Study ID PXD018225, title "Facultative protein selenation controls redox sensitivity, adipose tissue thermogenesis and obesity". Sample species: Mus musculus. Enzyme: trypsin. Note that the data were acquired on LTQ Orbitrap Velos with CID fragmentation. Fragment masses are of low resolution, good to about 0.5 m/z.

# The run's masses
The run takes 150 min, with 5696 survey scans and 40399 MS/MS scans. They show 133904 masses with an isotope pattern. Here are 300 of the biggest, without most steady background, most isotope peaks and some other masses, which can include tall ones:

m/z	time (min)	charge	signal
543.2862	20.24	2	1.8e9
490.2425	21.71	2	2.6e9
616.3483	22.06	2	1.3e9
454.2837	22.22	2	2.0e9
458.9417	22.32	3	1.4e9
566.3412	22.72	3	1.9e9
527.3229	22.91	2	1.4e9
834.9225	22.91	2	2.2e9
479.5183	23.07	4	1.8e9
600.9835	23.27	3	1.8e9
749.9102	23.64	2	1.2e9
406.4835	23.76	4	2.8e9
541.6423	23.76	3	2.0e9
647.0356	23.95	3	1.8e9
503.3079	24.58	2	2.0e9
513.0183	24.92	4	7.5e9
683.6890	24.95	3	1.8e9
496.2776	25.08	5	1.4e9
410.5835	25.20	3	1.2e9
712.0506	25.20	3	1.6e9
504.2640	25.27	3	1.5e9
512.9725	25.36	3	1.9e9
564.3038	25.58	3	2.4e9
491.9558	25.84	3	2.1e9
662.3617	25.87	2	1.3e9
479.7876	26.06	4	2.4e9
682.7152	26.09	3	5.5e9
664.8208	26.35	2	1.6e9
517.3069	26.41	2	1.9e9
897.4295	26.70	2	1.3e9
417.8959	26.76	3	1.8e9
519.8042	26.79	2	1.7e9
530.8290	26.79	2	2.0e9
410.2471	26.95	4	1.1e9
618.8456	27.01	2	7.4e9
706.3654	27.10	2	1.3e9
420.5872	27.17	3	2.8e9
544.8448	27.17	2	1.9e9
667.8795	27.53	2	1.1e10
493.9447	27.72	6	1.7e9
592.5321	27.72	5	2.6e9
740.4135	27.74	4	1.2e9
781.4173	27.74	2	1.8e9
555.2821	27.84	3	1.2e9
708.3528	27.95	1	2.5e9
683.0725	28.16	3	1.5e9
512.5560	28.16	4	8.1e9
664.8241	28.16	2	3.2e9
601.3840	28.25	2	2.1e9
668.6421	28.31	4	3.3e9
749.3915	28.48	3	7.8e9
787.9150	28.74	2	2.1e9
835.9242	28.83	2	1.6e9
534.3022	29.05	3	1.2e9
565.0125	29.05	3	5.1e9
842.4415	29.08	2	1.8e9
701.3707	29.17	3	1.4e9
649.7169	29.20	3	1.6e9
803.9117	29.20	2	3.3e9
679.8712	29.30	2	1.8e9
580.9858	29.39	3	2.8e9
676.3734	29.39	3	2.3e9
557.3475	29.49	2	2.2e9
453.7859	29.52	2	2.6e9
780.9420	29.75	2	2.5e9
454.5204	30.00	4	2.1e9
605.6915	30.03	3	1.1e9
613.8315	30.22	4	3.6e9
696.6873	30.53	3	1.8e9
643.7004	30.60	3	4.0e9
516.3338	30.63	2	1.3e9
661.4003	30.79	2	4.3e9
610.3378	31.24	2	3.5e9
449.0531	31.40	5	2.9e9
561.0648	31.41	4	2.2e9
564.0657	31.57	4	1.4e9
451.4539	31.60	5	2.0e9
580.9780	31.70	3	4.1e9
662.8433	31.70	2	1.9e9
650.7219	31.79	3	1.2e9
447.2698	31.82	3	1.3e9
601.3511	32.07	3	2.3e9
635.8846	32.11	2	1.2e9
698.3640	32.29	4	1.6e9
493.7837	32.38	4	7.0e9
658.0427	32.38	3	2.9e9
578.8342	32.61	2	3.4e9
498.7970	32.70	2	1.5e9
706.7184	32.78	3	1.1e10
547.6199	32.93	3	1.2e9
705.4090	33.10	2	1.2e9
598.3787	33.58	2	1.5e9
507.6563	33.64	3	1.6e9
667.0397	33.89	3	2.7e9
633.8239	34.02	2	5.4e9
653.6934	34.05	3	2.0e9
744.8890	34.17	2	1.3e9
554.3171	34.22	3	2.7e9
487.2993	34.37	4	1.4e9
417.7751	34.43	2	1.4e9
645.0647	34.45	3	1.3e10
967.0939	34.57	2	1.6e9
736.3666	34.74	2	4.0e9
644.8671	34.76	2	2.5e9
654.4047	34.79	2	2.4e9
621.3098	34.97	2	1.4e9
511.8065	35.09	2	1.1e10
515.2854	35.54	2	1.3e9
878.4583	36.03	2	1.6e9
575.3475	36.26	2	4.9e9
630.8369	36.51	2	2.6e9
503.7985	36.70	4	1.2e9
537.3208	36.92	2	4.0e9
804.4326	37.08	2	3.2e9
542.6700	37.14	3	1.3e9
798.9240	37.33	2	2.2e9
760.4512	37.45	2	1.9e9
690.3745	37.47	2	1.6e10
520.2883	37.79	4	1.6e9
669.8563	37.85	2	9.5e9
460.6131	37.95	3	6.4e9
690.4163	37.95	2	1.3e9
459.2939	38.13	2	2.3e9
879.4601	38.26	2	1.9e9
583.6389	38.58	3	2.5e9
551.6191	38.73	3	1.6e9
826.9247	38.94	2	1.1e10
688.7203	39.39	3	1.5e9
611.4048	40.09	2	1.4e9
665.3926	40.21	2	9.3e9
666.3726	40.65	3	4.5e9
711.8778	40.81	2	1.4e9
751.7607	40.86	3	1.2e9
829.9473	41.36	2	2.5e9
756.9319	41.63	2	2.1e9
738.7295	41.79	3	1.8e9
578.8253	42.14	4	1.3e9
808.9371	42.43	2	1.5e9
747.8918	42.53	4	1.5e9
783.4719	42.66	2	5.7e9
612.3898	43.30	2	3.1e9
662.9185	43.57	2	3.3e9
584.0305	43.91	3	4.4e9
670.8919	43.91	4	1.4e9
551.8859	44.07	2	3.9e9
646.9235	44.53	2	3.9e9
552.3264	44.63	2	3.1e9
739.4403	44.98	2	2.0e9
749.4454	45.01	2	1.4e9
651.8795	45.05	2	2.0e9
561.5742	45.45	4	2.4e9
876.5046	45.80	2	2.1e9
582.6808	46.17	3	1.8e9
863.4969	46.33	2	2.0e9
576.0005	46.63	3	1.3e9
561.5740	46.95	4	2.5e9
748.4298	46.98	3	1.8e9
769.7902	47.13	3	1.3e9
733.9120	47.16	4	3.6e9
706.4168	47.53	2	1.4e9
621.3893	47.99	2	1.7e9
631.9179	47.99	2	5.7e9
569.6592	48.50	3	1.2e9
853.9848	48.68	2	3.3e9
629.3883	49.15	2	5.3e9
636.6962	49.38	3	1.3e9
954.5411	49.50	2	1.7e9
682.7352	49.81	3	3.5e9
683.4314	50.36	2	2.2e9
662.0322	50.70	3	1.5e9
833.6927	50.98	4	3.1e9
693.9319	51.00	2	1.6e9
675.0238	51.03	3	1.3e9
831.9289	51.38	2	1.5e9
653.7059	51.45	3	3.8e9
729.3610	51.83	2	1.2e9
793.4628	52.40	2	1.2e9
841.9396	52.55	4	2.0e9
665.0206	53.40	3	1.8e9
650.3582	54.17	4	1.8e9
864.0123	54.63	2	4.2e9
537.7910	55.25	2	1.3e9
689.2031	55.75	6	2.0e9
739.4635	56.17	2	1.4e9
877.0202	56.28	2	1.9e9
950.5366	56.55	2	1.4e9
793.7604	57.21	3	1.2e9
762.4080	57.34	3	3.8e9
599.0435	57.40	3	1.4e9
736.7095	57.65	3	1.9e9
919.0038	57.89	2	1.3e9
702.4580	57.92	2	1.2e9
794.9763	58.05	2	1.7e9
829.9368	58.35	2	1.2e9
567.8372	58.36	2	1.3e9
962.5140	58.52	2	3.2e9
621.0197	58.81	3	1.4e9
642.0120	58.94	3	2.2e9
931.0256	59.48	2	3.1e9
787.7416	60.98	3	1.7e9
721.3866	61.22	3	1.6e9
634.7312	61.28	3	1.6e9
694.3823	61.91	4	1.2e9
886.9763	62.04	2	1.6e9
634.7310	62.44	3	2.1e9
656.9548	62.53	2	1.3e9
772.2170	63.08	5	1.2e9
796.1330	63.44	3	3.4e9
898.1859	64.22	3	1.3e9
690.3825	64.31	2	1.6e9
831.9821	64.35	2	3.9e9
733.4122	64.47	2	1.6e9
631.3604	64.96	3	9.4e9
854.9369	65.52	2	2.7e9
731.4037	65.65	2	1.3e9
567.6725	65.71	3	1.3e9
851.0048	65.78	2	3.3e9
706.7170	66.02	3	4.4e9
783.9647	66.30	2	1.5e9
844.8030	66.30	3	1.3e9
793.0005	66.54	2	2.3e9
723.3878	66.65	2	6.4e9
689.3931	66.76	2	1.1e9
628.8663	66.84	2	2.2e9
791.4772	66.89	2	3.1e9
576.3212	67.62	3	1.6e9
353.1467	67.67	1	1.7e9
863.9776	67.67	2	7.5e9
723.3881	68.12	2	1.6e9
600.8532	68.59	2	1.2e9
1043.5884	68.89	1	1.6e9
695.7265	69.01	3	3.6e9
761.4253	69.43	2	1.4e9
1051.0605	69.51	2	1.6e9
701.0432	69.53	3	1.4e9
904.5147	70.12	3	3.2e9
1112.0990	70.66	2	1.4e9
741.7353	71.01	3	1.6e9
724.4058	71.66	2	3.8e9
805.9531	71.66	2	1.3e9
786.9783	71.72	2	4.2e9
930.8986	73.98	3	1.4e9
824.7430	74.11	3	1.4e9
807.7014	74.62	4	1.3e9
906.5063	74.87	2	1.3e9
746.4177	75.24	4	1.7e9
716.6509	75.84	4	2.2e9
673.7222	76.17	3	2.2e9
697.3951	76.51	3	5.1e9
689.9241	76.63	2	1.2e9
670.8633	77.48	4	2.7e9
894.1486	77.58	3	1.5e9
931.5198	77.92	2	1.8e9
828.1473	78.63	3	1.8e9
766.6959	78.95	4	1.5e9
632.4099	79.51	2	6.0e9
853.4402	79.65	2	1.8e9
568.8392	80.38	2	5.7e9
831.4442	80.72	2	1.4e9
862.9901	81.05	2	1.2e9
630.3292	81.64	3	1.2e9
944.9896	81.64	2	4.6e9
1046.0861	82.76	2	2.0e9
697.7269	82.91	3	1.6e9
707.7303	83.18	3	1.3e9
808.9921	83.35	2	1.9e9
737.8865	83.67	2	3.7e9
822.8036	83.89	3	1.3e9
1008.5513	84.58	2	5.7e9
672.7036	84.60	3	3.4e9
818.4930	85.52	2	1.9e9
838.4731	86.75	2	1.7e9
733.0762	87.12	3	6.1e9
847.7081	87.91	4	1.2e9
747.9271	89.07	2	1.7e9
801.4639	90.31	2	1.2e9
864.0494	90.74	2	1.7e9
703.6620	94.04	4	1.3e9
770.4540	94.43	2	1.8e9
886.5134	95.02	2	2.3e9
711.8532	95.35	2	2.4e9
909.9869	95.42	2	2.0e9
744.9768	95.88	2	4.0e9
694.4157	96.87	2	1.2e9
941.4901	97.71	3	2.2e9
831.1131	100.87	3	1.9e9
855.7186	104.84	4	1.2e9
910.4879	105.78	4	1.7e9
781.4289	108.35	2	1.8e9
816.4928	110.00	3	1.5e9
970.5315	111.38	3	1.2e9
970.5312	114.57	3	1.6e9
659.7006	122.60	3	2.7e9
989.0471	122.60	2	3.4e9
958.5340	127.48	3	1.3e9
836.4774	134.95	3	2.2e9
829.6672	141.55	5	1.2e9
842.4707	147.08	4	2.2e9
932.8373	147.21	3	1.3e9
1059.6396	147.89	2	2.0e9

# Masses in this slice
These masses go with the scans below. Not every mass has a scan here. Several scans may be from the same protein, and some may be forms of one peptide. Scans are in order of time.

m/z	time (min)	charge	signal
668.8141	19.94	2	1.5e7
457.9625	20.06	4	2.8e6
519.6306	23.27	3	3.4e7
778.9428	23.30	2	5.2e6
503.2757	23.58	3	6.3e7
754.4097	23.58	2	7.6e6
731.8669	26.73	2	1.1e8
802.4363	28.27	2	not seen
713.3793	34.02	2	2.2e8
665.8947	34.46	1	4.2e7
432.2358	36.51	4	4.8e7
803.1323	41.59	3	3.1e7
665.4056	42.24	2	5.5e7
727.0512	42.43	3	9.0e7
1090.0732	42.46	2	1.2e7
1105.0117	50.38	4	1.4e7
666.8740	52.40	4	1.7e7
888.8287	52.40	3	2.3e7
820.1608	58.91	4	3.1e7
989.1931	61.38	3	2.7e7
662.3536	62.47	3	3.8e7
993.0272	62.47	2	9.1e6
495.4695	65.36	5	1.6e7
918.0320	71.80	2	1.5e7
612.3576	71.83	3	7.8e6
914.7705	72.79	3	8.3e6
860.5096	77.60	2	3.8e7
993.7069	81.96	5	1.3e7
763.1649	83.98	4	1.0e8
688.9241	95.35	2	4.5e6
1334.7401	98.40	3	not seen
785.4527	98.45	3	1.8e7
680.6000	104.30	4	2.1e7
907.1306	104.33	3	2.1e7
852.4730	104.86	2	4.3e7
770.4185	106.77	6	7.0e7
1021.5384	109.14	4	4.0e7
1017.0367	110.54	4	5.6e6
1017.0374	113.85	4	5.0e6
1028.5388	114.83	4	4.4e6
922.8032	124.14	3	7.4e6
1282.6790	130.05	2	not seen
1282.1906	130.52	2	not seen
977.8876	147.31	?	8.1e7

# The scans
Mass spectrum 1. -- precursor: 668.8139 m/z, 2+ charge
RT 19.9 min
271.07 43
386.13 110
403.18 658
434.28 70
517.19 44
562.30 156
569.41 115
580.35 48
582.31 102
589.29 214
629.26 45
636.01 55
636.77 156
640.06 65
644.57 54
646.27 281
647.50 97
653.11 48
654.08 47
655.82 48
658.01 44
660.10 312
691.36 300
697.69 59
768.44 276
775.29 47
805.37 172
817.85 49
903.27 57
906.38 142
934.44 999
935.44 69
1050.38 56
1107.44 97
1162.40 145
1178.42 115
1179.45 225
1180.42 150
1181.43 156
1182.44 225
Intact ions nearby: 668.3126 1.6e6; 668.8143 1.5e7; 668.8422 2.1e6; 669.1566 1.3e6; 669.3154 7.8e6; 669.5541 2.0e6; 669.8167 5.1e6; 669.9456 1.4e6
Assigned peaks: 934.44: b6 | 403.18: y2 | 660.10: prec-H2O 2+ | 691.36: b4 | 646.27: y4 | 805.37: b5 | 562.30: b3 | 1162.40: b7 | 386.13: y2-NH3 | 434.28: b2 | 935.44: b6 M+1 | 903.27: y6 | 1050.38: y7 | 775.29: y5 | 629.26: y4-NH3
First choice: (tmt)-GFQENEC(nem)R [almost certain, 99%]
Source protein: Vacuolar protein sorting-associated protein 41 homolog (Vps41, Q5KU39)

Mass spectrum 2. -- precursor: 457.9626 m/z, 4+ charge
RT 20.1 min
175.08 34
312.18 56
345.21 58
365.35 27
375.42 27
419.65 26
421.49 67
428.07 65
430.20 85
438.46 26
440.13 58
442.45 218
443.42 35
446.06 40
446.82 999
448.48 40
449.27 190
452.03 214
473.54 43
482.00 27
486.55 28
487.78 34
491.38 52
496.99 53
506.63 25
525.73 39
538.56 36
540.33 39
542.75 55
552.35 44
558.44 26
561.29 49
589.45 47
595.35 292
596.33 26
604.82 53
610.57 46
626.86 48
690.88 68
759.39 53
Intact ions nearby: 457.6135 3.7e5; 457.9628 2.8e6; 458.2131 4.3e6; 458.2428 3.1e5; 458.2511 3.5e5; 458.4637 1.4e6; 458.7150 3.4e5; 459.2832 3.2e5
Assigned peaks: 452.03: y10-H2O 3+ | 449.27: y3 | 430.20: a1 | 690.88: b8 2+ | 312.18: y2 | 759.39: b9 2+ | 561.29: b6 2+ | 626.86: b7 2+ | 540.33: y8 2+ | 175.08: y1
First choice: (tmt)-C(nem)EYSHFMQHHR [almost certain, 99%]
Source protein: Lysosomal-trafficking regulator (Lyst, P97412)

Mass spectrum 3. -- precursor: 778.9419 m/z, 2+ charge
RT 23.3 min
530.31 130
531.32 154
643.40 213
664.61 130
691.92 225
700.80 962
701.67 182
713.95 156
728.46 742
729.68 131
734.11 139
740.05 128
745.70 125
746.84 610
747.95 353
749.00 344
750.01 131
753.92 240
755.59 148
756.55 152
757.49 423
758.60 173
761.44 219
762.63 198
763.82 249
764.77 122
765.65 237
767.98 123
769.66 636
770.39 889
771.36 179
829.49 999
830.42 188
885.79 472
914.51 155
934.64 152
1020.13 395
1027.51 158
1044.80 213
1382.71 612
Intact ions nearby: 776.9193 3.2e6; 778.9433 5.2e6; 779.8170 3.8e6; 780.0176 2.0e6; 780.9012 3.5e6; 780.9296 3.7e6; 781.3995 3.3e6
Assigned peaks: 829.49: b6 | 728.46: y6 | 769.66: prec-H2O 2+ | 1382.71: b11 | 691.92: b11 2+ | 643.40: b4 | 830.42: b6 M+1 | 914.51: y8
First choice: (tmt)-QGVEADINGLRR [highly likely, 90%]
Source protein: Keratin, type I cytoskeletal 15 (Krt15, Q61414) (or a close relative)

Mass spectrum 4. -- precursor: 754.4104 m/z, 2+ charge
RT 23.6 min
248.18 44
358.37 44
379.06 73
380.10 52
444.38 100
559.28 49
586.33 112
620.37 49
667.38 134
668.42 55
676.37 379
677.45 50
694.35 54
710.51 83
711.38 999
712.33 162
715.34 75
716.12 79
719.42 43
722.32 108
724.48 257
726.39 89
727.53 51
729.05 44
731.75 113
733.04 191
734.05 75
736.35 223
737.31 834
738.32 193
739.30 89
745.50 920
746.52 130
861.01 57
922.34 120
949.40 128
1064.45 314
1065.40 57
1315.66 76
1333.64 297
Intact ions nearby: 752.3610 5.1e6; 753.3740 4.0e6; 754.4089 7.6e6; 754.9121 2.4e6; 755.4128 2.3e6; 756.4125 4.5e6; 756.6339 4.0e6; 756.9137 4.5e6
Assigned peaks: 745.50: prec-H2O 2+ | 1064.45: b7 | 1333.64: b9 | 667.38: b9 2+ | 949.40: b6 | 922.34: y7 | 586.33: b3 | 444.38: y3 | 1315.66: b9-H2O | 1065.40: b7 M+1 | 559.28: y4 | 358.37: b1
First choice: (tmt)-QVESFEDLRR [almost certain, 99%]
Source protein: THO complex subunit 2 (Thoc2, B1AZI6)

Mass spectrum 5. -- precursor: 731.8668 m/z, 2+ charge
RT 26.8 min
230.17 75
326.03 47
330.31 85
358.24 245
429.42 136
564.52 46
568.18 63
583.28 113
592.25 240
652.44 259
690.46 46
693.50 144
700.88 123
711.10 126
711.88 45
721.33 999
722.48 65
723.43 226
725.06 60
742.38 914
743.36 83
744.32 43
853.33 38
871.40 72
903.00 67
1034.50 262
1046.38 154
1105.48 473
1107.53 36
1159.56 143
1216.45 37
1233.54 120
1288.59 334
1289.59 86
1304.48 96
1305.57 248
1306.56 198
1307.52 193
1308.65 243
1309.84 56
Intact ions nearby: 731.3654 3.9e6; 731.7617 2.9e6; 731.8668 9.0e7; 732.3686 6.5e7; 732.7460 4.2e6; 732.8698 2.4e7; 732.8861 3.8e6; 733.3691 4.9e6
Assigned peaks: 721.33: b4 | 742.38: y5 | 1105.48: y8 | 1288.59: b8 | 1034.50: y7 | 358.24: b1 | 592.25: b3 | 1046.38: b6 | 1159.56: b7 | 429.42: b2 | 1289.59: b8 M+1 | 330.31: a1 | 743.36: y5 M+1 | 871.40: y6 | 722.48: b4 M+1 | 564.52: a3 | 853.33: y6-H2O
First choice: (tmt)-QAYEPC(nem)LER [almost certain, 99%]
Source protein: Unconventional myosin-Ib (Myo1b, P46735)

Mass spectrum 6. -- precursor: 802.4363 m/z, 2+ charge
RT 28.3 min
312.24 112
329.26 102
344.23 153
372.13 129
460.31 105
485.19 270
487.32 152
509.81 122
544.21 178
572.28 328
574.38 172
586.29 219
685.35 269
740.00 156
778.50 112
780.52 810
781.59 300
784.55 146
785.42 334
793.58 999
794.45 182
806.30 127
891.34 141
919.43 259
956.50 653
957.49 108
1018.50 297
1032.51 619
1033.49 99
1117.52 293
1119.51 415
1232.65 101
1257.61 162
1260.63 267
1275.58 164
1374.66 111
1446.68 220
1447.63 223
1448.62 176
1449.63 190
Assigned peaks: 793.58: prec-H2O 2+ | 1032.51: y10 | 572.28: b2 | 1018.50: b6 | 1117.52: b7 | 685.35: y7 | 1260.63: y11 | 919.43: b5 | 586.29: y6 | 544.21: a2 | 1275.58: b9 | 1257.61: b9-H2O | 344.23: b1 | 487.32: y5 | 891.34: a5 | 806.30: b4 | 509.81: b6 2+ | 329.26: y3 | 1033.49: y10 M+1
First choice: (tmt)-NC(nem)PHIVVGTPGR [almost certain, 99%]
Source protein: Spliceosome RNA helicase Ddx39b (Ddx39b, Q9Z1N5)

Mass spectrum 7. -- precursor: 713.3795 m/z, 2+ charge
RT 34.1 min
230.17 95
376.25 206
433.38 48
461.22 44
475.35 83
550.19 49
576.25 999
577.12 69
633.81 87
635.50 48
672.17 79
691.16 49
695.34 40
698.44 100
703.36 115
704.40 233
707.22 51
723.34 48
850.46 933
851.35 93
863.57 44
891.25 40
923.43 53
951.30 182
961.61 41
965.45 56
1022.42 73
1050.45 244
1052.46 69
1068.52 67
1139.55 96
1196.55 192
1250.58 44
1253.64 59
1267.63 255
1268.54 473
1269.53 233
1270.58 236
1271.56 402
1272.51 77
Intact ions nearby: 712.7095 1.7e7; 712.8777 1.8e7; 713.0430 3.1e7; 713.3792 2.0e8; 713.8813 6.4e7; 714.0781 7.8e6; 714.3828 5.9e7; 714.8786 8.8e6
Assigned peaks: 576.25: b4 | 850.46: y4 | 1050.45: b7 | 704.40: prec-H2O 2+ | 376.25: y1 | 951.30: b6 | 703.36: y3 | 1139.55: y7 | 851.35: y4 M+1 | 475.35: y2 | 1022.42: a7 | 1052.46: y6 | 577.12: b4 M+1 | 965.45: y5 | 923.43: a6 | 433.38: a3 | 723.34: b5 | 461.22: b3 | 695.34: a5
First choice: (tmt)-GSSDFC(nem)VK(tmt) [almost certain, 99%]
Source protein: Putative adenosylhomocysteinase 3 (Ahcyl2, Q68FL4)

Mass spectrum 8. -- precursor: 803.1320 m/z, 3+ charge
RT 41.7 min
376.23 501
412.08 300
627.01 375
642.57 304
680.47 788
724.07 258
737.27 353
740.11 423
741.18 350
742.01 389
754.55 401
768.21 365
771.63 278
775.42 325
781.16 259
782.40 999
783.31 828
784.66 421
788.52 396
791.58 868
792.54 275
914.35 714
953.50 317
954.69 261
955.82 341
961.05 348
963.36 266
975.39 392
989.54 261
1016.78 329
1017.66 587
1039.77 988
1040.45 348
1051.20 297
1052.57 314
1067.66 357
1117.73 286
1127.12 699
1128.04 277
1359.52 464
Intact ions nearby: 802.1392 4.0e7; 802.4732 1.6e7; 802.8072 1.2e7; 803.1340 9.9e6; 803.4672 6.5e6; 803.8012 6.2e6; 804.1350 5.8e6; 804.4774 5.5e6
Assigned peaks: 376.23: y1 | 627.01: y9 2+ | 1016.78: b18 2+ | 953.50: y6
First choice: (tmt)-TPAPVQSSSASVLNVNHIK(tmt) [highly likely, 90%]
Source protein: Ankyrin repeat domain-containing protein 17 (Ankrd17, Q99NH0)

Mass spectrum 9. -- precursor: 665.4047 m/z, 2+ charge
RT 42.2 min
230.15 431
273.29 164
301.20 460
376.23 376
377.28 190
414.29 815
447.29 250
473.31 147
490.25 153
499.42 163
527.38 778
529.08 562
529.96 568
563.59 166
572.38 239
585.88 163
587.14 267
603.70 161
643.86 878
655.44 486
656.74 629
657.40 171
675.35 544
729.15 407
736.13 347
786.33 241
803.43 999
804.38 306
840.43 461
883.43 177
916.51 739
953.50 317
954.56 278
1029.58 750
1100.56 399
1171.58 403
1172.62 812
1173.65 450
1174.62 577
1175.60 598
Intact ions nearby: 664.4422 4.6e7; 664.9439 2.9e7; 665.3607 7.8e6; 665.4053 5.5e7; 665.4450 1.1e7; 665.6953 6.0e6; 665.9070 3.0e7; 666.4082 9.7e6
Assigned peaks: 803.43: y4 | 414.29: b2 | 527.38: b3 | 1029.58: y6 | 916.51: y5 | 656.74: prec-H2O 2+ | 675.35: y3 | 655.44: b4 | 301.20: b1 | 376.23: y1 | 804.38: y4 M+1 | 954.56: b6 | 447.29: y2 | 786.33: y4-NH3 | 883.43: b5 | 657.40: y3-H2O | 273.29: a1 | 499.42: a3
First choice: (tmt)-ALIQC(nem)AK(tmt) [almost certain, 99%]
Source protein: Vinculin (Vcl, Q64727)

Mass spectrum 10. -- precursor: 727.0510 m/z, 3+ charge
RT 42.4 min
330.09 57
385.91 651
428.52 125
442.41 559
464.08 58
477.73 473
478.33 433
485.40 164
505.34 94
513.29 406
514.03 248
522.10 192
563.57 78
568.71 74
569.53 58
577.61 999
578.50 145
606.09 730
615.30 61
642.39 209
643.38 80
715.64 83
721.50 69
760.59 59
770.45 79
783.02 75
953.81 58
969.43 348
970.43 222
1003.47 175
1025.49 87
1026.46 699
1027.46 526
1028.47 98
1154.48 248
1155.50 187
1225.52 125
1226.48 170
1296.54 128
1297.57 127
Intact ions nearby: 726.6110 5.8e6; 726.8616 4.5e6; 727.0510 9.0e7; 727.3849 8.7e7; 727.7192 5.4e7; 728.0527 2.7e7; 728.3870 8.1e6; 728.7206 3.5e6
Assigned peaks: 577.61: b8 2+ or y9 2+ | 606.09: b9 2+ | 1026.46: y8 | 385.91: b4 2+ | 442.41: b5 2+ | 1027.46: y8 M+1 | 477.73: b6 2+ | 513.29: b7 2+ | 969.43: y7 | 514.03: y8 2+ | 1154.48: y9 | 970.43: y7 M+1 | 642.39: b3 | 1155.50: y9 M+1 | 1003.47: b15 2+ | 485.40: y7 2+ | 1296.54: y11 | 1297.57: y11 M+1 | 1225.52: y10 | 505.34: b2 or y8-NH3 2+ | 1025.49: b7 | 643.38: b3 M+1 | 770.45: b4 | 783.02: b12 2+ | 615.30: y4 | 953.81: b14 2+ | 330.09: a1
First choice: (tmt)-QFHQLAAQGPQEC(nem)LVR [almost certain, 99%]
Source protein: Dysferlin (Dysf, Q9ESD7)

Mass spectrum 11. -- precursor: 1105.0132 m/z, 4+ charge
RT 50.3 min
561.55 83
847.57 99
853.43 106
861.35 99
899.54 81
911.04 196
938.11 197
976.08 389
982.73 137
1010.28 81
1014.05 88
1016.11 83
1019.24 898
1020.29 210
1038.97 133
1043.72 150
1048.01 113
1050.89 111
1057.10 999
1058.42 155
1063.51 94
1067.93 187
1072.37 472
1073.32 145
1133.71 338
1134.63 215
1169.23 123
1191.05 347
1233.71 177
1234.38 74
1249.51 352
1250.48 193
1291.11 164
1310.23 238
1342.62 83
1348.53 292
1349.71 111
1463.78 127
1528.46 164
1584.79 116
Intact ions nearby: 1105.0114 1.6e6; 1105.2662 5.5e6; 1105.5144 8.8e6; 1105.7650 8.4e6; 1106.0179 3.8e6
Assigned peaks: 1057.10: b24 3+ | 1249.51: y9 | 1191.05: y19 2+ | 1133.71: b26 3+ | 1348.53: b20 2+ or b30 3+ | 1310.23: b29 3+ | 938.11: b21 3+ | 911.04: b12 2+ | 1250.48: y9 M+1 | 1233.71: b18 2+ | 1291.11: b19 2+ | 1528.46: b23 2+ | 1463.78: b22 2+ | 1169.23: b17 2+ | 1584.79: b24 2+ | 1048.01: b15 2+ | 853.43: b11 2+ | 861.35: y13 2+ or b19 3+ | 847.57: y5 | 899.54: b20 3+ | 1234.38: y20 2+
First choice: (tmt)-LK(tmt)DLGHPVEEEDESGDQEDDDDEIDDGDK(tmt)DQDI [almost certain, 99%]
Source protein: General vesicular transport factor p115 (Uso1, Q9Z1Z0)

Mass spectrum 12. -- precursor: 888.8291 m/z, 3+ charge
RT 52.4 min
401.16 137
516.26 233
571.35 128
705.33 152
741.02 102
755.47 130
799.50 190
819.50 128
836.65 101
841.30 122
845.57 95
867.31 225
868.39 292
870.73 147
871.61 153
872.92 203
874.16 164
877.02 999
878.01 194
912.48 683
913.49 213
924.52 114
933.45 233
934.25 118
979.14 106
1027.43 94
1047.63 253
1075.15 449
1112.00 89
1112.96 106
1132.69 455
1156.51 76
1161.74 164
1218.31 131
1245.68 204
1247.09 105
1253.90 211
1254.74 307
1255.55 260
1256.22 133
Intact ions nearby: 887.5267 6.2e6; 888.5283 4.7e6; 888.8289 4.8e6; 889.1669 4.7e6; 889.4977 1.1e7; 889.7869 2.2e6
Assigned peaks: 877.02: b11 2+ | 912.48: y8 | 1132.69: b16 2+ | 1075.15: b15 2+ | 1047.63: y16 2+ | 933.45: b12 2+ | 516.26: y4 | 913.49: y8 M+1 | 1245.68: b18 2+ | 799.50: y7 | 1161.74: y18 2+ | 705.33: b8 2+ | 401.16: y3 | 819.50: b10 2+ | 571.35: b3 | 924.52: b6 | 979.14: y15 2+ | 1027.43: y9 | 1112.00: y17 2+ | 1156.51: y10
First choice: (tmt)-LVEHSEQK(tmt)VEDLPADDILR [almost certain, 99%]
Source protein: Dysferlin (Dysf, Q9ESD7)

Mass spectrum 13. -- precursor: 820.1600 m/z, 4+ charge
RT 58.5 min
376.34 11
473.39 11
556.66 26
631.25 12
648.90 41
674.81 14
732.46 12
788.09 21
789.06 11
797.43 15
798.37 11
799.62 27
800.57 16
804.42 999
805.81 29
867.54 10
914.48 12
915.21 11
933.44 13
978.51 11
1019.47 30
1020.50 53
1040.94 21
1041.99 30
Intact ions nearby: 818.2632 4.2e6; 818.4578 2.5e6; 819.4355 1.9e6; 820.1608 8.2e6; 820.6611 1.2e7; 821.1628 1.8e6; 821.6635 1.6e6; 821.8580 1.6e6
Assigned peaks: 648.90: y14 3+ | 805.81: b12 2+ | 556.66: y12 3+
First choice: (tmt)-DAGASTYM(ox)YEFEYRPSFVSAMRPK(tmt) [highly likely, 85%]
Source protein: Carboxylesterase 1D (Ces1d, Q8VCT4)

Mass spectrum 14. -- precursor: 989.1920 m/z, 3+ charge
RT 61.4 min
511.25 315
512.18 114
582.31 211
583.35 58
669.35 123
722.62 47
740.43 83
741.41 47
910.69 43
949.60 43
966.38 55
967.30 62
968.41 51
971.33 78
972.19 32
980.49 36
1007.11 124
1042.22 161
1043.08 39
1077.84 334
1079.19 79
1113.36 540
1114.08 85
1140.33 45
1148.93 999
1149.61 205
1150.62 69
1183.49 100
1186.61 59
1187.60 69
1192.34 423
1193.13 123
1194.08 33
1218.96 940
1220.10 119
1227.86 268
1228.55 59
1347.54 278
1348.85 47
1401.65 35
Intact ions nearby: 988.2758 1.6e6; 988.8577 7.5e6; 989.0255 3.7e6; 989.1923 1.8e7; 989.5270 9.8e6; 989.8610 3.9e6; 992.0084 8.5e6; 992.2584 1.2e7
Assigned peaks: none
First choice: unknown

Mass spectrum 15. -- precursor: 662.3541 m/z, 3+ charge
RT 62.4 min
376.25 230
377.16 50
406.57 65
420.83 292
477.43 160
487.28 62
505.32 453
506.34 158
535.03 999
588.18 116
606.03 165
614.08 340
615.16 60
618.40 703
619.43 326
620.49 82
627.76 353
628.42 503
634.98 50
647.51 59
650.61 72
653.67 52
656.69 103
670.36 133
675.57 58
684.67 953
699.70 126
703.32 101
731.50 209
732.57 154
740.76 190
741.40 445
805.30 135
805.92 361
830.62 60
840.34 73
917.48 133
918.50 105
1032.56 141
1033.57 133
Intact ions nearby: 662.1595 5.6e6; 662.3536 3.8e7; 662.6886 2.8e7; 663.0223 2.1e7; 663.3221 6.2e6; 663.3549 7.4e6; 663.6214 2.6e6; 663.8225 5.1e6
Assigned peaks: 535.03: b7 2+ | 684.67: b9 2+ | 618.40: y3 | 505.32: y2 | 627.76: b8 2+ | 619.43: y3 M+1 | 420.83: b5 2+ | 376.25: y1 | 731.50: y4 | 740.76: b10 2+ | 477.43: b6 2+ | 506.34: y2 M+1 | 1032.56: y6 | 805.30: b11 2+ | 917.48: y5 | 699.70: y9 2+ | 588.18: b3 | 656.69: prec-H2O 3+ | 703.32: b4 | 840.34: b5 | 487.28: y2-H2O | 377.16: y1 M+1
First choice: (tmt)-DQDDHIDWLLEK(tmt) [almost certain, 99%]
Source protein: Vacuolar protein sorting-associated protein 41 homolog (Vps41, Q5KU39)

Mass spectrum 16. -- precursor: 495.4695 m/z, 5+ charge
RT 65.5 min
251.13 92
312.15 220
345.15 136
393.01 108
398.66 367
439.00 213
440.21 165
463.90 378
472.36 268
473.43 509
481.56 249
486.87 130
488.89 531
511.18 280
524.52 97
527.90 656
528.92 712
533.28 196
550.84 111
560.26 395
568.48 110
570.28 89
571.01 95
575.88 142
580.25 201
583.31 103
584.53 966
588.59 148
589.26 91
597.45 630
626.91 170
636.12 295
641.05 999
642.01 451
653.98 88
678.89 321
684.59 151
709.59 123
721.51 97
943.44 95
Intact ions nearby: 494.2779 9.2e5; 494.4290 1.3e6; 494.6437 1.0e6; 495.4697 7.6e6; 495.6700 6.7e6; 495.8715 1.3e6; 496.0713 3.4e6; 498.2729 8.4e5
Assigned peaks: 641.05: b9 2+ | 584.53: b8 2+ | 528.92: y7 2+ | 527.90: b7 2+ | 597.45: y8 2+ | 473.43: b2 or b10 3+ | 560.26: b12 3+ | 463.90: b6 2+ | 398.66: y8 3+ or y5 2+ | 678.89: b14 3+ | 636.12: b13 3+ | 472.36: y6 2+ | 312.15: y2 | 345.15: b1 | 709.59: b10 2+ | 568.48: y4 or b3-H2O | 721.51: b15 3+ | 943.44: y6 | 653.98: y9 2+
First choice: (tmt)-DQLRPSQLLHLFC(nem)QQHR [almost certain, 99%]
Source protein: Dysferlin (Dysf, Q9ESD7)

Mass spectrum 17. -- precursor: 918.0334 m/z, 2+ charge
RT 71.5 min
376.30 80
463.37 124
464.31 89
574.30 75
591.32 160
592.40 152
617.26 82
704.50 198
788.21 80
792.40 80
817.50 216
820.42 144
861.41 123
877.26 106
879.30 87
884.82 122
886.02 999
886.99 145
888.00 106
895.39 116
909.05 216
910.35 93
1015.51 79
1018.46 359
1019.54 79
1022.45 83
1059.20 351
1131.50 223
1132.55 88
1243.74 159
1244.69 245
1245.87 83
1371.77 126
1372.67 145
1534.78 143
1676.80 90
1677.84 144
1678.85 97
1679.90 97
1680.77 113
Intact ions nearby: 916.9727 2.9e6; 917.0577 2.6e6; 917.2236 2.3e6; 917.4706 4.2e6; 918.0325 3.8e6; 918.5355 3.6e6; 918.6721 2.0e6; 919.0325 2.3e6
Assigned peaks: 1018.46: b6 | 1244.69: b8 | 1131.50: b7 | 817.50: y5 | 909.05: prec-H2O 2+ | 704.50: y4 | 591.32: y3 | 1243.74: y8 | 1372.67: b9 | 820.42: b4 | 1534.78: y10 | 1371.77: y9 | 463.37: y2 | 1132.55: b7 M+1 | 1245.87: b8 M+1 | 376.30: y1 | 792.40: a4 | 1015.51: y7 | 1019.54: b6 M+1
First choice: (tmt)-AYQC(nem)VVLLQSK(tmt) [almost certain, 99%]
Source protein: Arginine--tRNA ligase, cytoplasmic (Rars1, Q9D0I9)

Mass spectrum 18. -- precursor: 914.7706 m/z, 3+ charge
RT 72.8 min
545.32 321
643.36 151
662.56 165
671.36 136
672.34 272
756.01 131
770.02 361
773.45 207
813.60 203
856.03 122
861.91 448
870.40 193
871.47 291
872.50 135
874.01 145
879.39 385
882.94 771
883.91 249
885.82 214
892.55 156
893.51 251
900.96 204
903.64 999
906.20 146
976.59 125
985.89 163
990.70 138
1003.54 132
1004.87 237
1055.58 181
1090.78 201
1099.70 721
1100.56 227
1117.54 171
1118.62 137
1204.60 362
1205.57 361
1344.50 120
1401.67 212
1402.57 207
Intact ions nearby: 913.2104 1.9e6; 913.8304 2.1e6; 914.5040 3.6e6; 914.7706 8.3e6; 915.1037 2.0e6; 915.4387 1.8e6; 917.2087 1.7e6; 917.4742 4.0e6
Assigned peaks: 1099.70: b16 2+ | 1204.60: y11 | 770.02: b10 2+ | 545.32: y5 | 871.47: b5 | 1401.67: b9 | 1402.57: b9 M+1 | 773.45: y7 | 813.60: b11 2+ or y15-H2O 2+ | 870.40: b12 2+ | 1117.54: y10 | 662.56: y12-H2O 2+ | 985.89: y17 2+ or b14 2+ | 643.36: y6-NH3 | 1118.62: y10 M+1 | 671.36: y12 2+ | 872.50: b5 M+1 | 1003.54: y9 | 976.59: b14-H2O 2+ | 1344.50: b8
First choice: (tmt)-NSC(nem)IVC(nem)NMGHSNTEIDVASLR [highly likely, 90%]
Source protein: Putative adenosylhomocysteinase 3 (Ahcyl2, Q68FL4)

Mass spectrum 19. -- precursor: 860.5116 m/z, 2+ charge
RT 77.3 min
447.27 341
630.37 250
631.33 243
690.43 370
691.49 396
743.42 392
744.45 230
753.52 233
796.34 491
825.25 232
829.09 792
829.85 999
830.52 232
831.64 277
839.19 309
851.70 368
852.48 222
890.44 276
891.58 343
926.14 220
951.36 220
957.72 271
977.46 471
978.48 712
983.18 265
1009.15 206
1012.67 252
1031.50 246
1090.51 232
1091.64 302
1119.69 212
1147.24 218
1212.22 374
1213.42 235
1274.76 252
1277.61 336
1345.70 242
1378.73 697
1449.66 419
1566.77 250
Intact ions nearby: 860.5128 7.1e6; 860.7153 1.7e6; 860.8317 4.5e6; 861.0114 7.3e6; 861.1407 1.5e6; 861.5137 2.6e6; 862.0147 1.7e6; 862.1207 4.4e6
Assigned peaks: 977.46: y8 | 743.42: b4 | 690.43: y5 | 851.70: prec-H2O 2+ | 447.27: y2 | 890.44: y7 | 1012.67: b7-H2O | 630.37: b3 | 830.52: b5 | 1090.51: y9 | 744.45: b4 M+1
First choice: (tmt)-ITWISSLGGEAK(tmt) [highly likely, 90%]
Source protein: Nectin-2 (Nectin2, P32507)

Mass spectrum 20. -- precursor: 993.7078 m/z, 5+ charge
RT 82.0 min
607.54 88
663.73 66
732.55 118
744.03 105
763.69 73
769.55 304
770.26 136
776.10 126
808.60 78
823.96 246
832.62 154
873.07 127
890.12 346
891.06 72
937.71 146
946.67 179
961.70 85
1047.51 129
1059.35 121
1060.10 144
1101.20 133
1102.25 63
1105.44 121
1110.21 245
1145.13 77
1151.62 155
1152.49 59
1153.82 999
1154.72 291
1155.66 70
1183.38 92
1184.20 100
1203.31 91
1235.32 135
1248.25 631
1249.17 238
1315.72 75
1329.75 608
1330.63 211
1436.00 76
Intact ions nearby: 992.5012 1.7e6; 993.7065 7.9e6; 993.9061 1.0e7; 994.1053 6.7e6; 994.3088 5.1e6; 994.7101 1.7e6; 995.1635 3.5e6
Assigned peaks: 1153.82: y18 2+ | 1248.25: b17 2+ | 1329.75: b18 2+ | 890.12: y13 2+ | 769.55: y18 3+ | 823.96: y19 3+ | 1110.21: b15 2+ | 946.67: y14 2+ | 832.62: y12 2+ | 937.71: b12 2+ | 1235.32: y19 2+ | 1047.51: y16 2+ | 873.07: b11 2+ | 776.10: y11 2+ | 1105.44: y17 2+ | 732.55: y10 2+ | 744.03: b9 2+ | 607.54: y8 2+ | 808.60: b10 2+ | 1436.00: b20 2+
First choice: (tmt)-DQEPIGEMK(tmt)EEEEDTFEYPDTTIDLSHLQSQRPLQK(tmt) as its M+1 isotope [almost certain, 99%]
Source protein: Ribosome quality control complex subunit NEMF (Nemf, Q8CCP0)

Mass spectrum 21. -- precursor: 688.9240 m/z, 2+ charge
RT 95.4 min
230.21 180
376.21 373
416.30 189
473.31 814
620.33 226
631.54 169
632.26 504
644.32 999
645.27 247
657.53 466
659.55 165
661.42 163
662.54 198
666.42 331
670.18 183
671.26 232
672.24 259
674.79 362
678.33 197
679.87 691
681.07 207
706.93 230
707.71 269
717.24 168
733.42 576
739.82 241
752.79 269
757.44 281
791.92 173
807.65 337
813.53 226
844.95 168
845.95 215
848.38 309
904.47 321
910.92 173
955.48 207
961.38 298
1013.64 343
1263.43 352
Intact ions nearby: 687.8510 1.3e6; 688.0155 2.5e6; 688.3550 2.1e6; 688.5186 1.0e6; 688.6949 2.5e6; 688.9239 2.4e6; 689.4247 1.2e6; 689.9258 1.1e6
Assigned peaks: 644.32: b3 | 473.31: y2 | 679.87: prec-H2O 2+ | 733.42: y4 | 376.21: y1 | 904.47: b5 | 848.38: y5 | 757.44: b4 | 645.27: b3 M+1 | 620.33: y3 | 416.30: b1
First choice: (tmt)-WIDIFPK(tmt) [almost certain, 99%]
Source protein: Dysferlin (Dysf, Q9ESD7)

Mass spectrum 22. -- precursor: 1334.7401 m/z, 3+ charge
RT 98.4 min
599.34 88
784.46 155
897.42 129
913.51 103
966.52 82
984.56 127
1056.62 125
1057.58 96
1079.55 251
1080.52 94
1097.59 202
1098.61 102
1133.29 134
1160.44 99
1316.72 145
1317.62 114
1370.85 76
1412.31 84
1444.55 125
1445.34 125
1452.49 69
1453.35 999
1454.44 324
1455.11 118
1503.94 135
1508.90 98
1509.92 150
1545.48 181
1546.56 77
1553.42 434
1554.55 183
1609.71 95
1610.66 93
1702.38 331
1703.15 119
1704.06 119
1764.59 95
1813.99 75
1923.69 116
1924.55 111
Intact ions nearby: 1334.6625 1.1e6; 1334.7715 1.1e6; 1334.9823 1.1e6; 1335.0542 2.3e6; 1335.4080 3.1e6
Assigned peaks: 1453.35: y25 2+ | 1553.42: y27 2+ | 1702.38: y30 2+ | 1079.55: b9-H2O | 1097.59: b9 | 1545.48: b28 2+ | 784.46: b6 | 1509.92: y26 2+ | 1316.72: b24-H2O 2+ | 1133.29: y18 2+ | 897.42: b7 | 984.56: b8 | 1444.55: y25-H2O 2+ or y25-NH3 2+ | 913.51: y6 | 1098.61: b9 M+1 | 1764.59: b32 2+ | 1609.71: y28 2+ | 1080.52: b9-H2O M+1 | 599.34: b4 | 966.52: b8-H2O | 1813.99: b33 2+
First choice: (tmt)-ANAIGQISLPAGSQAEINQGLWNSGPREPEIVVK(tmt) [highly likely, 90%]
Source protein: G protein-regulated inducer of neurite outgrowth 3 (Gprin3, Q8BWS5)

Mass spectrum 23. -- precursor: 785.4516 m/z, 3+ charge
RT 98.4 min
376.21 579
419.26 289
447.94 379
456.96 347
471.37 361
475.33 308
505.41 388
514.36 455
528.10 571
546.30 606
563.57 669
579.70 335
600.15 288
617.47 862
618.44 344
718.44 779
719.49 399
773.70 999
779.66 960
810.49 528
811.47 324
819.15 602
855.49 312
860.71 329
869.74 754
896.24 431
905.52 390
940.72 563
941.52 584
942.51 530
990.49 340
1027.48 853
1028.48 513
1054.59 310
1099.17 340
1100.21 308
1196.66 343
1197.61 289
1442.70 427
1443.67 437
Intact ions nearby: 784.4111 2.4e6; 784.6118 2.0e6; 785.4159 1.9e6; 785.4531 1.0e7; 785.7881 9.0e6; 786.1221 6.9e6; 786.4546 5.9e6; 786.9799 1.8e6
Assigned peaks: 779.66: prec-H2O 3+ | 617.47: y4 | 1027.48: y8 | 718.44: y5 | 869.74: b15 2+ | 563.57: b9 2+ | 546.30: y3 | 819.15: b14 2+ | 941.52: b7 | 376.21: y1 | 940.72: b17 2+ | 810.49: b6 | 1028.48: y8 M+1 | 514.36: y8 2+ | 1443.67: b12 M+1 | 1442.70: b12 | 719.49: y5 M+1 | 456.96: y7 2+ | 618.44: y4 M+1 | 1196.66: b10 | 990.49: b18 2+ | 579.70: y9 2+ | 811.47: b6 M+1 | 855.49: y6 | 1054.59: b8 | 475.33: y2 | 1197.61: b10 M+1 | 419.26: y6-H2O 2+ | 600.15: b4
First choice: (tmt)-LGISPLMLAAMN(deam)GHTAAVK(tmt) [almost certain, 98%]
Source protein: Ankyrin repeat domain-containing protein 17 (Ankrd17, Q99NH0)

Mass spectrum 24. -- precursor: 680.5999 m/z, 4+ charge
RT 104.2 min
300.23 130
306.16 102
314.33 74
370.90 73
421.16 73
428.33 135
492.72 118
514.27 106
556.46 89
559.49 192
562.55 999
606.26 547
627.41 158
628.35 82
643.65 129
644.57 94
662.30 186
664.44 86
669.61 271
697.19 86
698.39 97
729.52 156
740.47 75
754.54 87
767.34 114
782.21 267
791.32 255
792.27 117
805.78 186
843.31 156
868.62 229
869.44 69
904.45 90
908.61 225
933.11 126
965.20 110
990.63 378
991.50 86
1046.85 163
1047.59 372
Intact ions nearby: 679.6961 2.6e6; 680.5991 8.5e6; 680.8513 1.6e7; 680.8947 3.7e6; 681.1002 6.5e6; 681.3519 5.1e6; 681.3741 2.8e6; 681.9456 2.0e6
Assigned peaks: 562.55: b9 3+ | 606.26: b10 3+ | 990.63: y13 2+ | 791.32: y6 | 868.62: y11 2+ | 908.61: b10 2+ | 662.30: y5 | 1046.85: y14 2+ | 627.41: b3 | 843.31: b9 2+ or b16-H2O 3+ | 729.52: b13 3+ | 428.33: b5 2+ | 933.11: y12 2+ | 492.72: b6 2+ | 792.27: y6 M+1 | 767.34: b14 3+ | 965.20: b11 2+ | 514.27: b2 | 306.16: y2 | 904.45: y7 | 754.54: y10 2+ | 664.44: b8 2+ | 697.19: y9 2+ | 628.35: b3 M+1 | 740.47: b4 | 314.33: b3 2+ | 421.16: y3 | 370.90: b4 2+
First choice: (tmt)-HFILDEC(nem)DK(tmt)MLEQLDMR [almost certain, 99%]
Source protein: Spliceosome RNA helicase Ddx39b (Ddx39b, Q9Z1N5)

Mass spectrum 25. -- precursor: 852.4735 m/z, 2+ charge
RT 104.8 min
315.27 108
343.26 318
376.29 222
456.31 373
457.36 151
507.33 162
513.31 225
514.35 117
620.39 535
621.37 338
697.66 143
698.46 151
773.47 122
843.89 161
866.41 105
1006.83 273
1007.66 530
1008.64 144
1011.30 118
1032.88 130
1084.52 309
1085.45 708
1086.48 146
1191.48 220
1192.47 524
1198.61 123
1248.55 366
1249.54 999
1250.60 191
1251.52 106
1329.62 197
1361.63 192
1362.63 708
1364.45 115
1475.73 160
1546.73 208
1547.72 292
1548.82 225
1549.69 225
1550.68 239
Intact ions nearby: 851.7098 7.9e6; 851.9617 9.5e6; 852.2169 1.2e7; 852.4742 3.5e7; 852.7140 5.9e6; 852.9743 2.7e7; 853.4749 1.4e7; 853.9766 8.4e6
Assigned peaks: 620.39: y3 | 456.31: b2 | 1248.55: y8 | 343.26: b1 | 1084.52: b7 | 513.31: b3 | 376.29: y1 | 1191.48: y7 | 1361.63: y9 | 507.33: y2 | 457.36: b2 M+1 | 315.27: a1 | 866.41: y5
First choice: (tmt)-LLGPC(nem)MDIMK(tmt) [almost certain, 99%]
Source protein: cAMP-dependent protein kinase type II-alpha regulatory subunit (Prkar2a, P12367)

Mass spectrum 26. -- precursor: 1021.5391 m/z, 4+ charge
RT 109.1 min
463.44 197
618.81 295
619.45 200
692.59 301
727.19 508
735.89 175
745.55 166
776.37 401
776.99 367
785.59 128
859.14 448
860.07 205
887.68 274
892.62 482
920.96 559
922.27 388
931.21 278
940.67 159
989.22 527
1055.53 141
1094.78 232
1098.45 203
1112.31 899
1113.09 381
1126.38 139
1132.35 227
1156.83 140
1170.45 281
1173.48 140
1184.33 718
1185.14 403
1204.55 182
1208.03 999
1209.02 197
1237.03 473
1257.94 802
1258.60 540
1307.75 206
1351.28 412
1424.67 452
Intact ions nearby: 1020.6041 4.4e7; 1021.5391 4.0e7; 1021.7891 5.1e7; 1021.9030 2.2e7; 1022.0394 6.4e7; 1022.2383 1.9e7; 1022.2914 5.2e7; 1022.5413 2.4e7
Assigned peaks: 1208.03: b30 3+ | 1112.31: y16 2+ | 1257.94: y19 2+ | 1184.33: y18 2+ | 1424.67: y22 2+ | 859.14: b14 2+ or b20 3+ | 692.59: b11 2+ | 618.81: b10 2+ | 931.21: b16 2+ | 887.68: b15 2+ | 1132.35: b28 3+ | 1098.45: b27 3+ | 463.44: y2 | 735.89: b12 2+ or y16-H2O 3+ | 1055.53: b26 3+ | 785.59: b13 2+
First choice: (tmt)-AVIGDHGDEIFSVFGSPFLK(tmt)DGASEEETNLSK(tmt) [highly likely, 90%]
Source protein: Carboxylesterase 1D (Ces1d, Q8VCT4)

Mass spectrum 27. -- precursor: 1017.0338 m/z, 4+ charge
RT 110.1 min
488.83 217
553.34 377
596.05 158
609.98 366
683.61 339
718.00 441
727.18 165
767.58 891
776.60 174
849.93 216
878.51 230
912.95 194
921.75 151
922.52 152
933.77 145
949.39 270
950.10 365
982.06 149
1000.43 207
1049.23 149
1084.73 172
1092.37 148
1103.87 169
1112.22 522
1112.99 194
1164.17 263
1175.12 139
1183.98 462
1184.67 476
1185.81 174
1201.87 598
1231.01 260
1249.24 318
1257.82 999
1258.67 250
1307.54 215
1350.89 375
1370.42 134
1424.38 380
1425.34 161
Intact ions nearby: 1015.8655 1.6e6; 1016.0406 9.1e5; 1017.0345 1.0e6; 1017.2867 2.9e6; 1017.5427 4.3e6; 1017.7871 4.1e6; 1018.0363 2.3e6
Assigned peaks: 1257.82: y19 2+ | 1201.87: b30 3+ | 1112.22: y16 2+ | 1183.98: y18 2+ | 1424.38: y22 2+ | 553.34: b9 2+ | 1350.89: y21 2+ | 609.98: b10 2+ | 950.10: y22 3+ | 683.61: b11 2+ | 1164.17: b29 3+ | 1231.01: b31 3+ | 878.51: b15 2+ | 488.83: b8 2+ | 849.93: b14 2+ | 1307.54: y20 2+ | 912.95: b16-H2O 2+ | 776.60: b13 2+ | 727.18: b12 2+ | 1049.23: b26 3+ or y7 | 933.77: y13 2+ | 1175.12: y18-H2O 2+
First choice: (tmt)-AVIGDHGD(-h2o)EIFSVFGSPFLK(tmt)DGASEEETNLSK(tmt) [about even, 40%]; else (tmt)-AVIGD(-h2o)HGDEIFSVFGSPFLK(tmt)DGASEEETNLSK(tmt) [about even, 40%]; else (tmt)-AVIGDHGDE(-h2o)IFSVFGSPFLK(tmt)DGASEEETNLSK(tmt) [less likely, 5%]
These differ only in where the modification sits.
Source protein: Carboxylesterase 1D (Ces1d, Q8VCT4)

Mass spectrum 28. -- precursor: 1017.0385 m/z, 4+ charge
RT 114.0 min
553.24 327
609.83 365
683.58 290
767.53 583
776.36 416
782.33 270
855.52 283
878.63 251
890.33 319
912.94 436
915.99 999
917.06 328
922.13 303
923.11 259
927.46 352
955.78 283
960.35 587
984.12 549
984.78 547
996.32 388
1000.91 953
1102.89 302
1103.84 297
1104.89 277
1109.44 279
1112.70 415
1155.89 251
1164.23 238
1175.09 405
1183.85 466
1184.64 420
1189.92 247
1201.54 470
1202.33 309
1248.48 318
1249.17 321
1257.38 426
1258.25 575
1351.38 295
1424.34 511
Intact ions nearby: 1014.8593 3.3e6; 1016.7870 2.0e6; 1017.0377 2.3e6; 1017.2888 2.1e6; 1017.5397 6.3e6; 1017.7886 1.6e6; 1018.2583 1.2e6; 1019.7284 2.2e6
Assigned peaks: 1424.34: y22 2+ | 776.36: b13 2+ | 609.83: b10 2+ | 553.24: b9 2+ | 922.13: b16 2+ | 683.58: b11 2+ | 878.63: b15 2+ | 1155.89: y17 2+ | 1164.23: b29 3+
First choice: (tmt)-AVIGDHGD(-h2o)EIFSVFGSPFLK(tmt)DGASEEETNLSK(tmt) [less likely, 15%]; else (tmt)-AVIGD(-h2o)HGDEIFSVFGSPFLK(tmt)DGASEEETNLSK(tmt) [less likely, 15%]; else (tmt)-AVIGDHGDE(-h2o)IFSVFGSPFLK(tmt)DGASEEETNLSK(tmt) [less likely, 5%]
These differ only in where the modification sits.
Source protein: Carboxylesterase 1D (Ces1d, Q8VCT4), if the peptide is right

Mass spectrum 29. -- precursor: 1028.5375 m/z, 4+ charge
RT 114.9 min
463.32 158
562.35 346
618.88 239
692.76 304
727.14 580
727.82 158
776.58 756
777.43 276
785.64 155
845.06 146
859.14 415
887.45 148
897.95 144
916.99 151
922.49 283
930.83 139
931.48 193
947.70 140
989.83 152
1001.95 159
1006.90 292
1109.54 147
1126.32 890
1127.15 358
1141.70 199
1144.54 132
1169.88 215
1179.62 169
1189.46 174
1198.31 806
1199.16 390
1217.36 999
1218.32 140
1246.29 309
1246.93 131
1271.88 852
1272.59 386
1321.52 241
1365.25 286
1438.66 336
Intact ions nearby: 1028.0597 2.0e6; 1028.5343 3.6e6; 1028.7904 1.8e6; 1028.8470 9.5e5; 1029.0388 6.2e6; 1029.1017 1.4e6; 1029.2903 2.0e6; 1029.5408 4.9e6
Assigned peaks: 1217.36: b30 3+ | 1126.32: y16 2+ | 1271.88: y19 2+ | 1198.31: y18 2+ | 859.14: b14 2+ or b20 3+ | 562.35: b9 2+ | 1438.66: y22 2+ | 1246.29: b31 3+ | 692.76: b11 2+ | 1321.52: y20 2+ | 618.88: b10 2+ | 1169.88: y17 2+ | 1179.62: b29 3+ | 463.32: y2 | 785.64: b13 2+ | 887.45: b15 2+ | 1109.54: b19 2+ | 947.70: y13 2+ | 930.83: b16 2+
First choice: (tmt)-AVIGDHGDEIFSVFGSPFLK(tmt)DGAS(fo)EEETNLSK(tmt) [less likely, 20%]; else (tmt)-AVIGDHGDEIFSVFGSPFLK(tmt)DGASEEET(fo)NLSK(tmt) [less likely, 15%]
These differ only in where the modification sits.
Source protein: Carboxylesterase 1D (Ces1d, Q8VCT4), if the peptide is right

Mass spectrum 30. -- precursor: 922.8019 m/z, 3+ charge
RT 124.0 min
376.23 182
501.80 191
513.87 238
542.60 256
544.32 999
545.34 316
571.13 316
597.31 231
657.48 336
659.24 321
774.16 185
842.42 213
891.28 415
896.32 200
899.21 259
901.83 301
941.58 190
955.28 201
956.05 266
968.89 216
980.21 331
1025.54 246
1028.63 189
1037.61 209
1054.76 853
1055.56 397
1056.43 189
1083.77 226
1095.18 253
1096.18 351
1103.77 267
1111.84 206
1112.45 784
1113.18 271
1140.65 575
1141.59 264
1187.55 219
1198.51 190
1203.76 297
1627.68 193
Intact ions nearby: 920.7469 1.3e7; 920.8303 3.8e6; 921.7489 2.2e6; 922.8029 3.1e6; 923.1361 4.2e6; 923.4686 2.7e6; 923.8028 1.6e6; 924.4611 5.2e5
Assigned peaks: 544.32: y3 | 1054.76: y18 2+ | 1112.45: b21 2+ | 1140.65: y10 | 657.48: y4 | 659.24: b6 | 545.34: y3 M+1 | 571.13: y10 2+ | 1141.59: y10 M+1 | 542.60: y9 2+ | 513.87: y8 2+ | 1083.77: y9 | 842.42: b15 2+ or y6 | 1111.84: y19 2+ | 1198.51: b11 | 376.23: y1
First choice: C(nem)SATGNPTPMLEWIGGPSGQLPAK(tmt) [highly likely, 90%]
Source protein: Basement membrane-specific heparan sulfate proteoglycan core protein (Hspg2, E9PZ16)

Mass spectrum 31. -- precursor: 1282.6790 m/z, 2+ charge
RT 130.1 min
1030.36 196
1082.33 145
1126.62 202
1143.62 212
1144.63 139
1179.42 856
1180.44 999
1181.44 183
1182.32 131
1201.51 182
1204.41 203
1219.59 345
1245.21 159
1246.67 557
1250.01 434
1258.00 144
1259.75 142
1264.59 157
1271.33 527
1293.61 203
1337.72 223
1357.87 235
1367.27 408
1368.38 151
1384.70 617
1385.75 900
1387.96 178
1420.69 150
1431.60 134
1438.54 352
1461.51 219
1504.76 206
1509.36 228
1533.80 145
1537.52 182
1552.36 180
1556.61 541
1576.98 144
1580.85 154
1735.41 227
Assigned peaks: 1385.75: b12 | 1179.42: y8 | 1126.62: b9-H2O | 1201.51: b10 | 1420.69: y11 | 1533.80: y12 | 1082.33: y7
First choice: (tmt)-TLSLSGNQ(deam)LGALPPQLC(nem)C(nem)LR [less likely, 30%]; else (tmt)-TLSLSGN(deam)QLGALPPQLC(nem)C(nem)LR [less likely, 20%]; else (tmt)-TLSLSGNQLGALPPQLC(nem)C(nem)LR as its M+1 isotope [less likely, 10%]; else (tmt)-TLSLSGNQLGALPPQ(deam)LC(nem)C(nem)LR [less likely, 10%]
Source protein: Leucine-rich repeat-containing protein 57 (Lrrc57, Q9D1G5), if the peptide is right

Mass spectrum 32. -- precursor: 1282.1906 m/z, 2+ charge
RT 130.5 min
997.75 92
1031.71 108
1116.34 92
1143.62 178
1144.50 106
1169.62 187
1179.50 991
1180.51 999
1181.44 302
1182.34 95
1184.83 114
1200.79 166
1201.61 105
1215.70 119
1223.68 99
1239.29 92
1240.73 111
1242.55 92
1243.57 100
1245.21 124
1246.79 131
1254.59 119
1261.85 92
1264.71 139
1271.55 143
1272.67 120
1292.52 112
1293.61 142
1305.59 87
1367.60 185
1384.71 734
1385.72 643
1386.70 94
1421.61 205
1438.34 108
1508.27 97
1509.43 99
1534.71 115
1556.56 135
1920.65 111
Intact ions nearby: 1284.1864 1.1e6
Assigned peaks: 1179.50: y8 | 1384.71: b12 | 1385.72: b12 M+1 | 1143.62: b9 | 1271.55: b11 | 1272.67: b11 M+1 | 1254.59: b11-NH3 | 1292.52: y9 | 1144.50: b9 M+1
First choice: (tmt)-TLSLSGNQLGALPPQLC(nem)C(nem)LR [about even, 60%]
Source protein: Leucine-rich repeat-containing protein 57 (Lrrc57, Q9D1G5), if the peptide is right

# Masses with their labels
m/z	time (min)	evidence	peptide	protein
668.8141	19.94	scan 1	(tmt)-GFQENEC(nem)R	Vps41
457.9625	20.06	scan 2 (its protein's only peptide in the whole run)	(tmt)-C(nem)EYSHFMQHHR	Lyst (rests on one peptide)
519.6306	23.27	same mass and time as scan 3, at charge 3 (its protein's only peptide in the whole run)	(tmt)-QGVEADINGLRR	Krt15 (or a close relative) (rests on one peptide)
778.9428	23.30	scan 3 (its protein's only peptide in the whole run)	(tmt)-QGVEADINGLRR	Krt15 (or a close relative) (rests on one peptide)
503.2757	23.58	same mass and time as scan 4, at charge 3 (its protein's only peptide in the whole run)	(tmt)-QVESFEDLRR	Thoc2 (rests on one peptide)
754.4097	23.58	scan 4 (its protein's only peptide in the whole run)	(tmt)-QVESFEDLRR	Thoc2 (rests on one peptide)
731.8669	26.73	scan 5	(tmt)-QAYEPC(nem)LER	Myo1b
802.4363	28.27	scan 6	(tmt)-NC(nem)PHIVVGTPGR	Ddx39b
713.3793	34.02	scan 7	(tmt)-GSSDFC(nem)VK(tmt)	Ahcyl2
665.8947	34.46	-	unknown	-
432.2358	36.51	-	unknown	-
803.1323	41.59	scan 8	(tmt)-TPAPVQSSSASVLNVNHIK(tmt)	Ankrd17
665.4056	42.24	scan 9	(tmt)-ALIQC(nem)AK(tmt)	Vcl
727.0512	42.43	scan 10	(tmt)-QFHQLAAQGPQEC(nem)LVR	Dysf
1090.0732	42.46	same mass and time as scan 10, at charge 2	(tmt)-QFHQLAAQGPQEC(nem)LVR	Dysf
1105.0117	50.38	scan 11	(tmt)-LK(tmt)DLGHPVEEEDESGDQEDDDDEIDDGDK(tmt)DQDI	Uso1
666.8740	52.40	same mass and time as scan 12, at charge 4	(tmt)-LVEHSEQK(tmt)VEDLPADDILR	Dysf
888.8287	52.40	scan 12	(tmt)-LVEHSEQK(tmt)VEDLPADDILR	Dysf
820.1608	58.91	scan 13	(tmt)-DAGASTYM(ox)YEFEYRPSFVSAMRPK(tmt)	Ces1d
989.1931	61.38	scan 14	unknown	-
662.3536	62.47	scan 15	(tmt)-DQDDHIDWLLEK(tmt)	Vps41
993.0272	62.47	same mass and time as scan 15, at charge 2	(tmt)-DQDDHIDWLLEK(tmt)	Vps41
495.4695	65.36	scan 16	(tmt)-DQLRPSQLLHLFC(nem)QQHR	Dysf
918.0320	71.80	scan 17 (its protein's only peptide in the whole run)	(tmt)-AYQC(nem)VVLLQSK(tmt)	Rars1 (rests on one peptide)
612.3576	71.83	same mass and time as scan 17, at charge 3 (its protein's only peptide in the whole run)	(tmt)-AYQC(nem)VVLLQSK(tmt)	Rars1 (rests on one peptide)
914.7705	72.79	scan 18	(tmt)-NSC(nem)IVC(nem)NMGHSNTEIDVASLR	Ahcyl2
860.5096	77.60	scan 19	(tmt)-ITWISSLGGEAK(tmt)	Nectin2
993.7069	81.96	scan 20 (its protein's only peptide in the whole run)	(tmt)-DQEPIGEMK(tmt)EEEEDTFEYPDTTIDLSHLQSQRPLQK(tmt) as its M+1 isotope	Nemf (rests on one peptide)
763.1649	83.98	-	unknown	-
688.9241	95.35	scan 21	(tmt)-WIDIFPK(tmt)	Dysf
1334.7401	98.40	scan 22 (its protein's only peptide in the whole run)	(tmt)-ANAIGQISLPAGSQAEINQGLWNSGPREPEIVVK(tmt)	Gprin3 (rests on one peptide)
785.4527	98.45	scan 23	(tmt)-LGISPLMLAAMN(deam)GHTAAVK(tmt)	Ankrd17
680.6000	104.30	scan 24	(tmt)-HFILDEC(nem)DK(tmt)MLEQLDMR	Ddx39b
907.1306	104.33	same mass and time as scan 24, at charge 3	(tmt)-HFILDEC(nem)DK(tmt)MLEQLDMR	Ddx39b
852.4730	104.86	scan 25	(tmt)-LLGPC(nem)MDIMK(tmt)	Prkar2a
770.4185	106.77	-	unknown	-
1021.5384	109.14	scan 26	(tmt)-AVIGDHGDEIFSVFGSPFLK(tmt)DGASEEETNLSK(tmt)	Ces1d
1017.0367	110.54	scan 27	(tmt)-AVIGDHGD(-h2o)EIFSVFGSPFLK(tmt)DGASEEETNLSK(tmt) (site uncertain)	Ces1d
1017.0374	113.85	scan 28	(tmt)-AVIGDHGD(-h2o)EIFSVFGSPFLK(tmt)DGASEEETNLSK(tmt) (only a guess)	Ces1d, if the peptide is right
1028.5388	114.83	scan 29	(tmt)-AVIGDHGDEIFSVFGSPFLK(tmt)DGAS(fo)EEETNLSK(tmt) (only a guess)	Ces1d, if the peptide is right
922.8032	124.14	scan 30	C(nem)SATGNPTPMLEWIGGPSGQLPAK(tmt)	Hspg2
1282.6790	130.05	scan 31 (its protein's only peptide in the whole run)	(tmt)-TLSLSGNQ(deam)LGALPPQLC(nem)C(nem)LR (only a guess)	Lrrc57, if the peptide is right (rests on one peptide)
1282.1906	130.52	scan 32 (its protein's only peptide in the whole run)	(tmt)-TLSLSGNQLGALPPQLC(nem)C(nem)LR (uncertain)	Lrrc57, if the peptide is right (rests on one peptide)
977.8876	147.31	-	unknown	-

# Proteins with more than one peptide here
- Scans 1 and 15: 2 peptides of Vacuolar protein sorting-associated protein 41 homolog (Vps41, Q5KU39). These scans cover residues 325-332 and 360-371 of its 853 residues.
- Scans 6 and 24: 2 peptides of Spliceosome RNA helicase Ddx39b (Ddx39b, Q9Z1N5). These scans cover residues 164-175 and 192-208 of its 428 residues.
- Scans 7 and 18: 2 peptides of Putative adenosylhomocysteinase 3 (Ahcyl2, Q68FL4). These scans cover residues 184-191 and 473-493 of its 613 residues.
- Scans 8 and 23: 2 peptides of Ankyrin repeat domain-containing protein 17 (Ankrd17, Q99NH0). These scans cover residues 1213-1231 and 2186-2204 of its 2603 residues.
- Scans 10, 12, 16 and 21: 4 peptides of Dysferlin (Dysf, Q9ESD7). These scans cover residues 566-584, 1576-1591, 1704-1720 and 1796-1802 of its 2090 residues.
- Scans 13, 26 and 27: 2 peptides of Carboxylesterase 1D (Ces1d, Q8VCT4). These scans cover residues 437-492 of its 565 residues. Scans 28 and 29 may belong here too.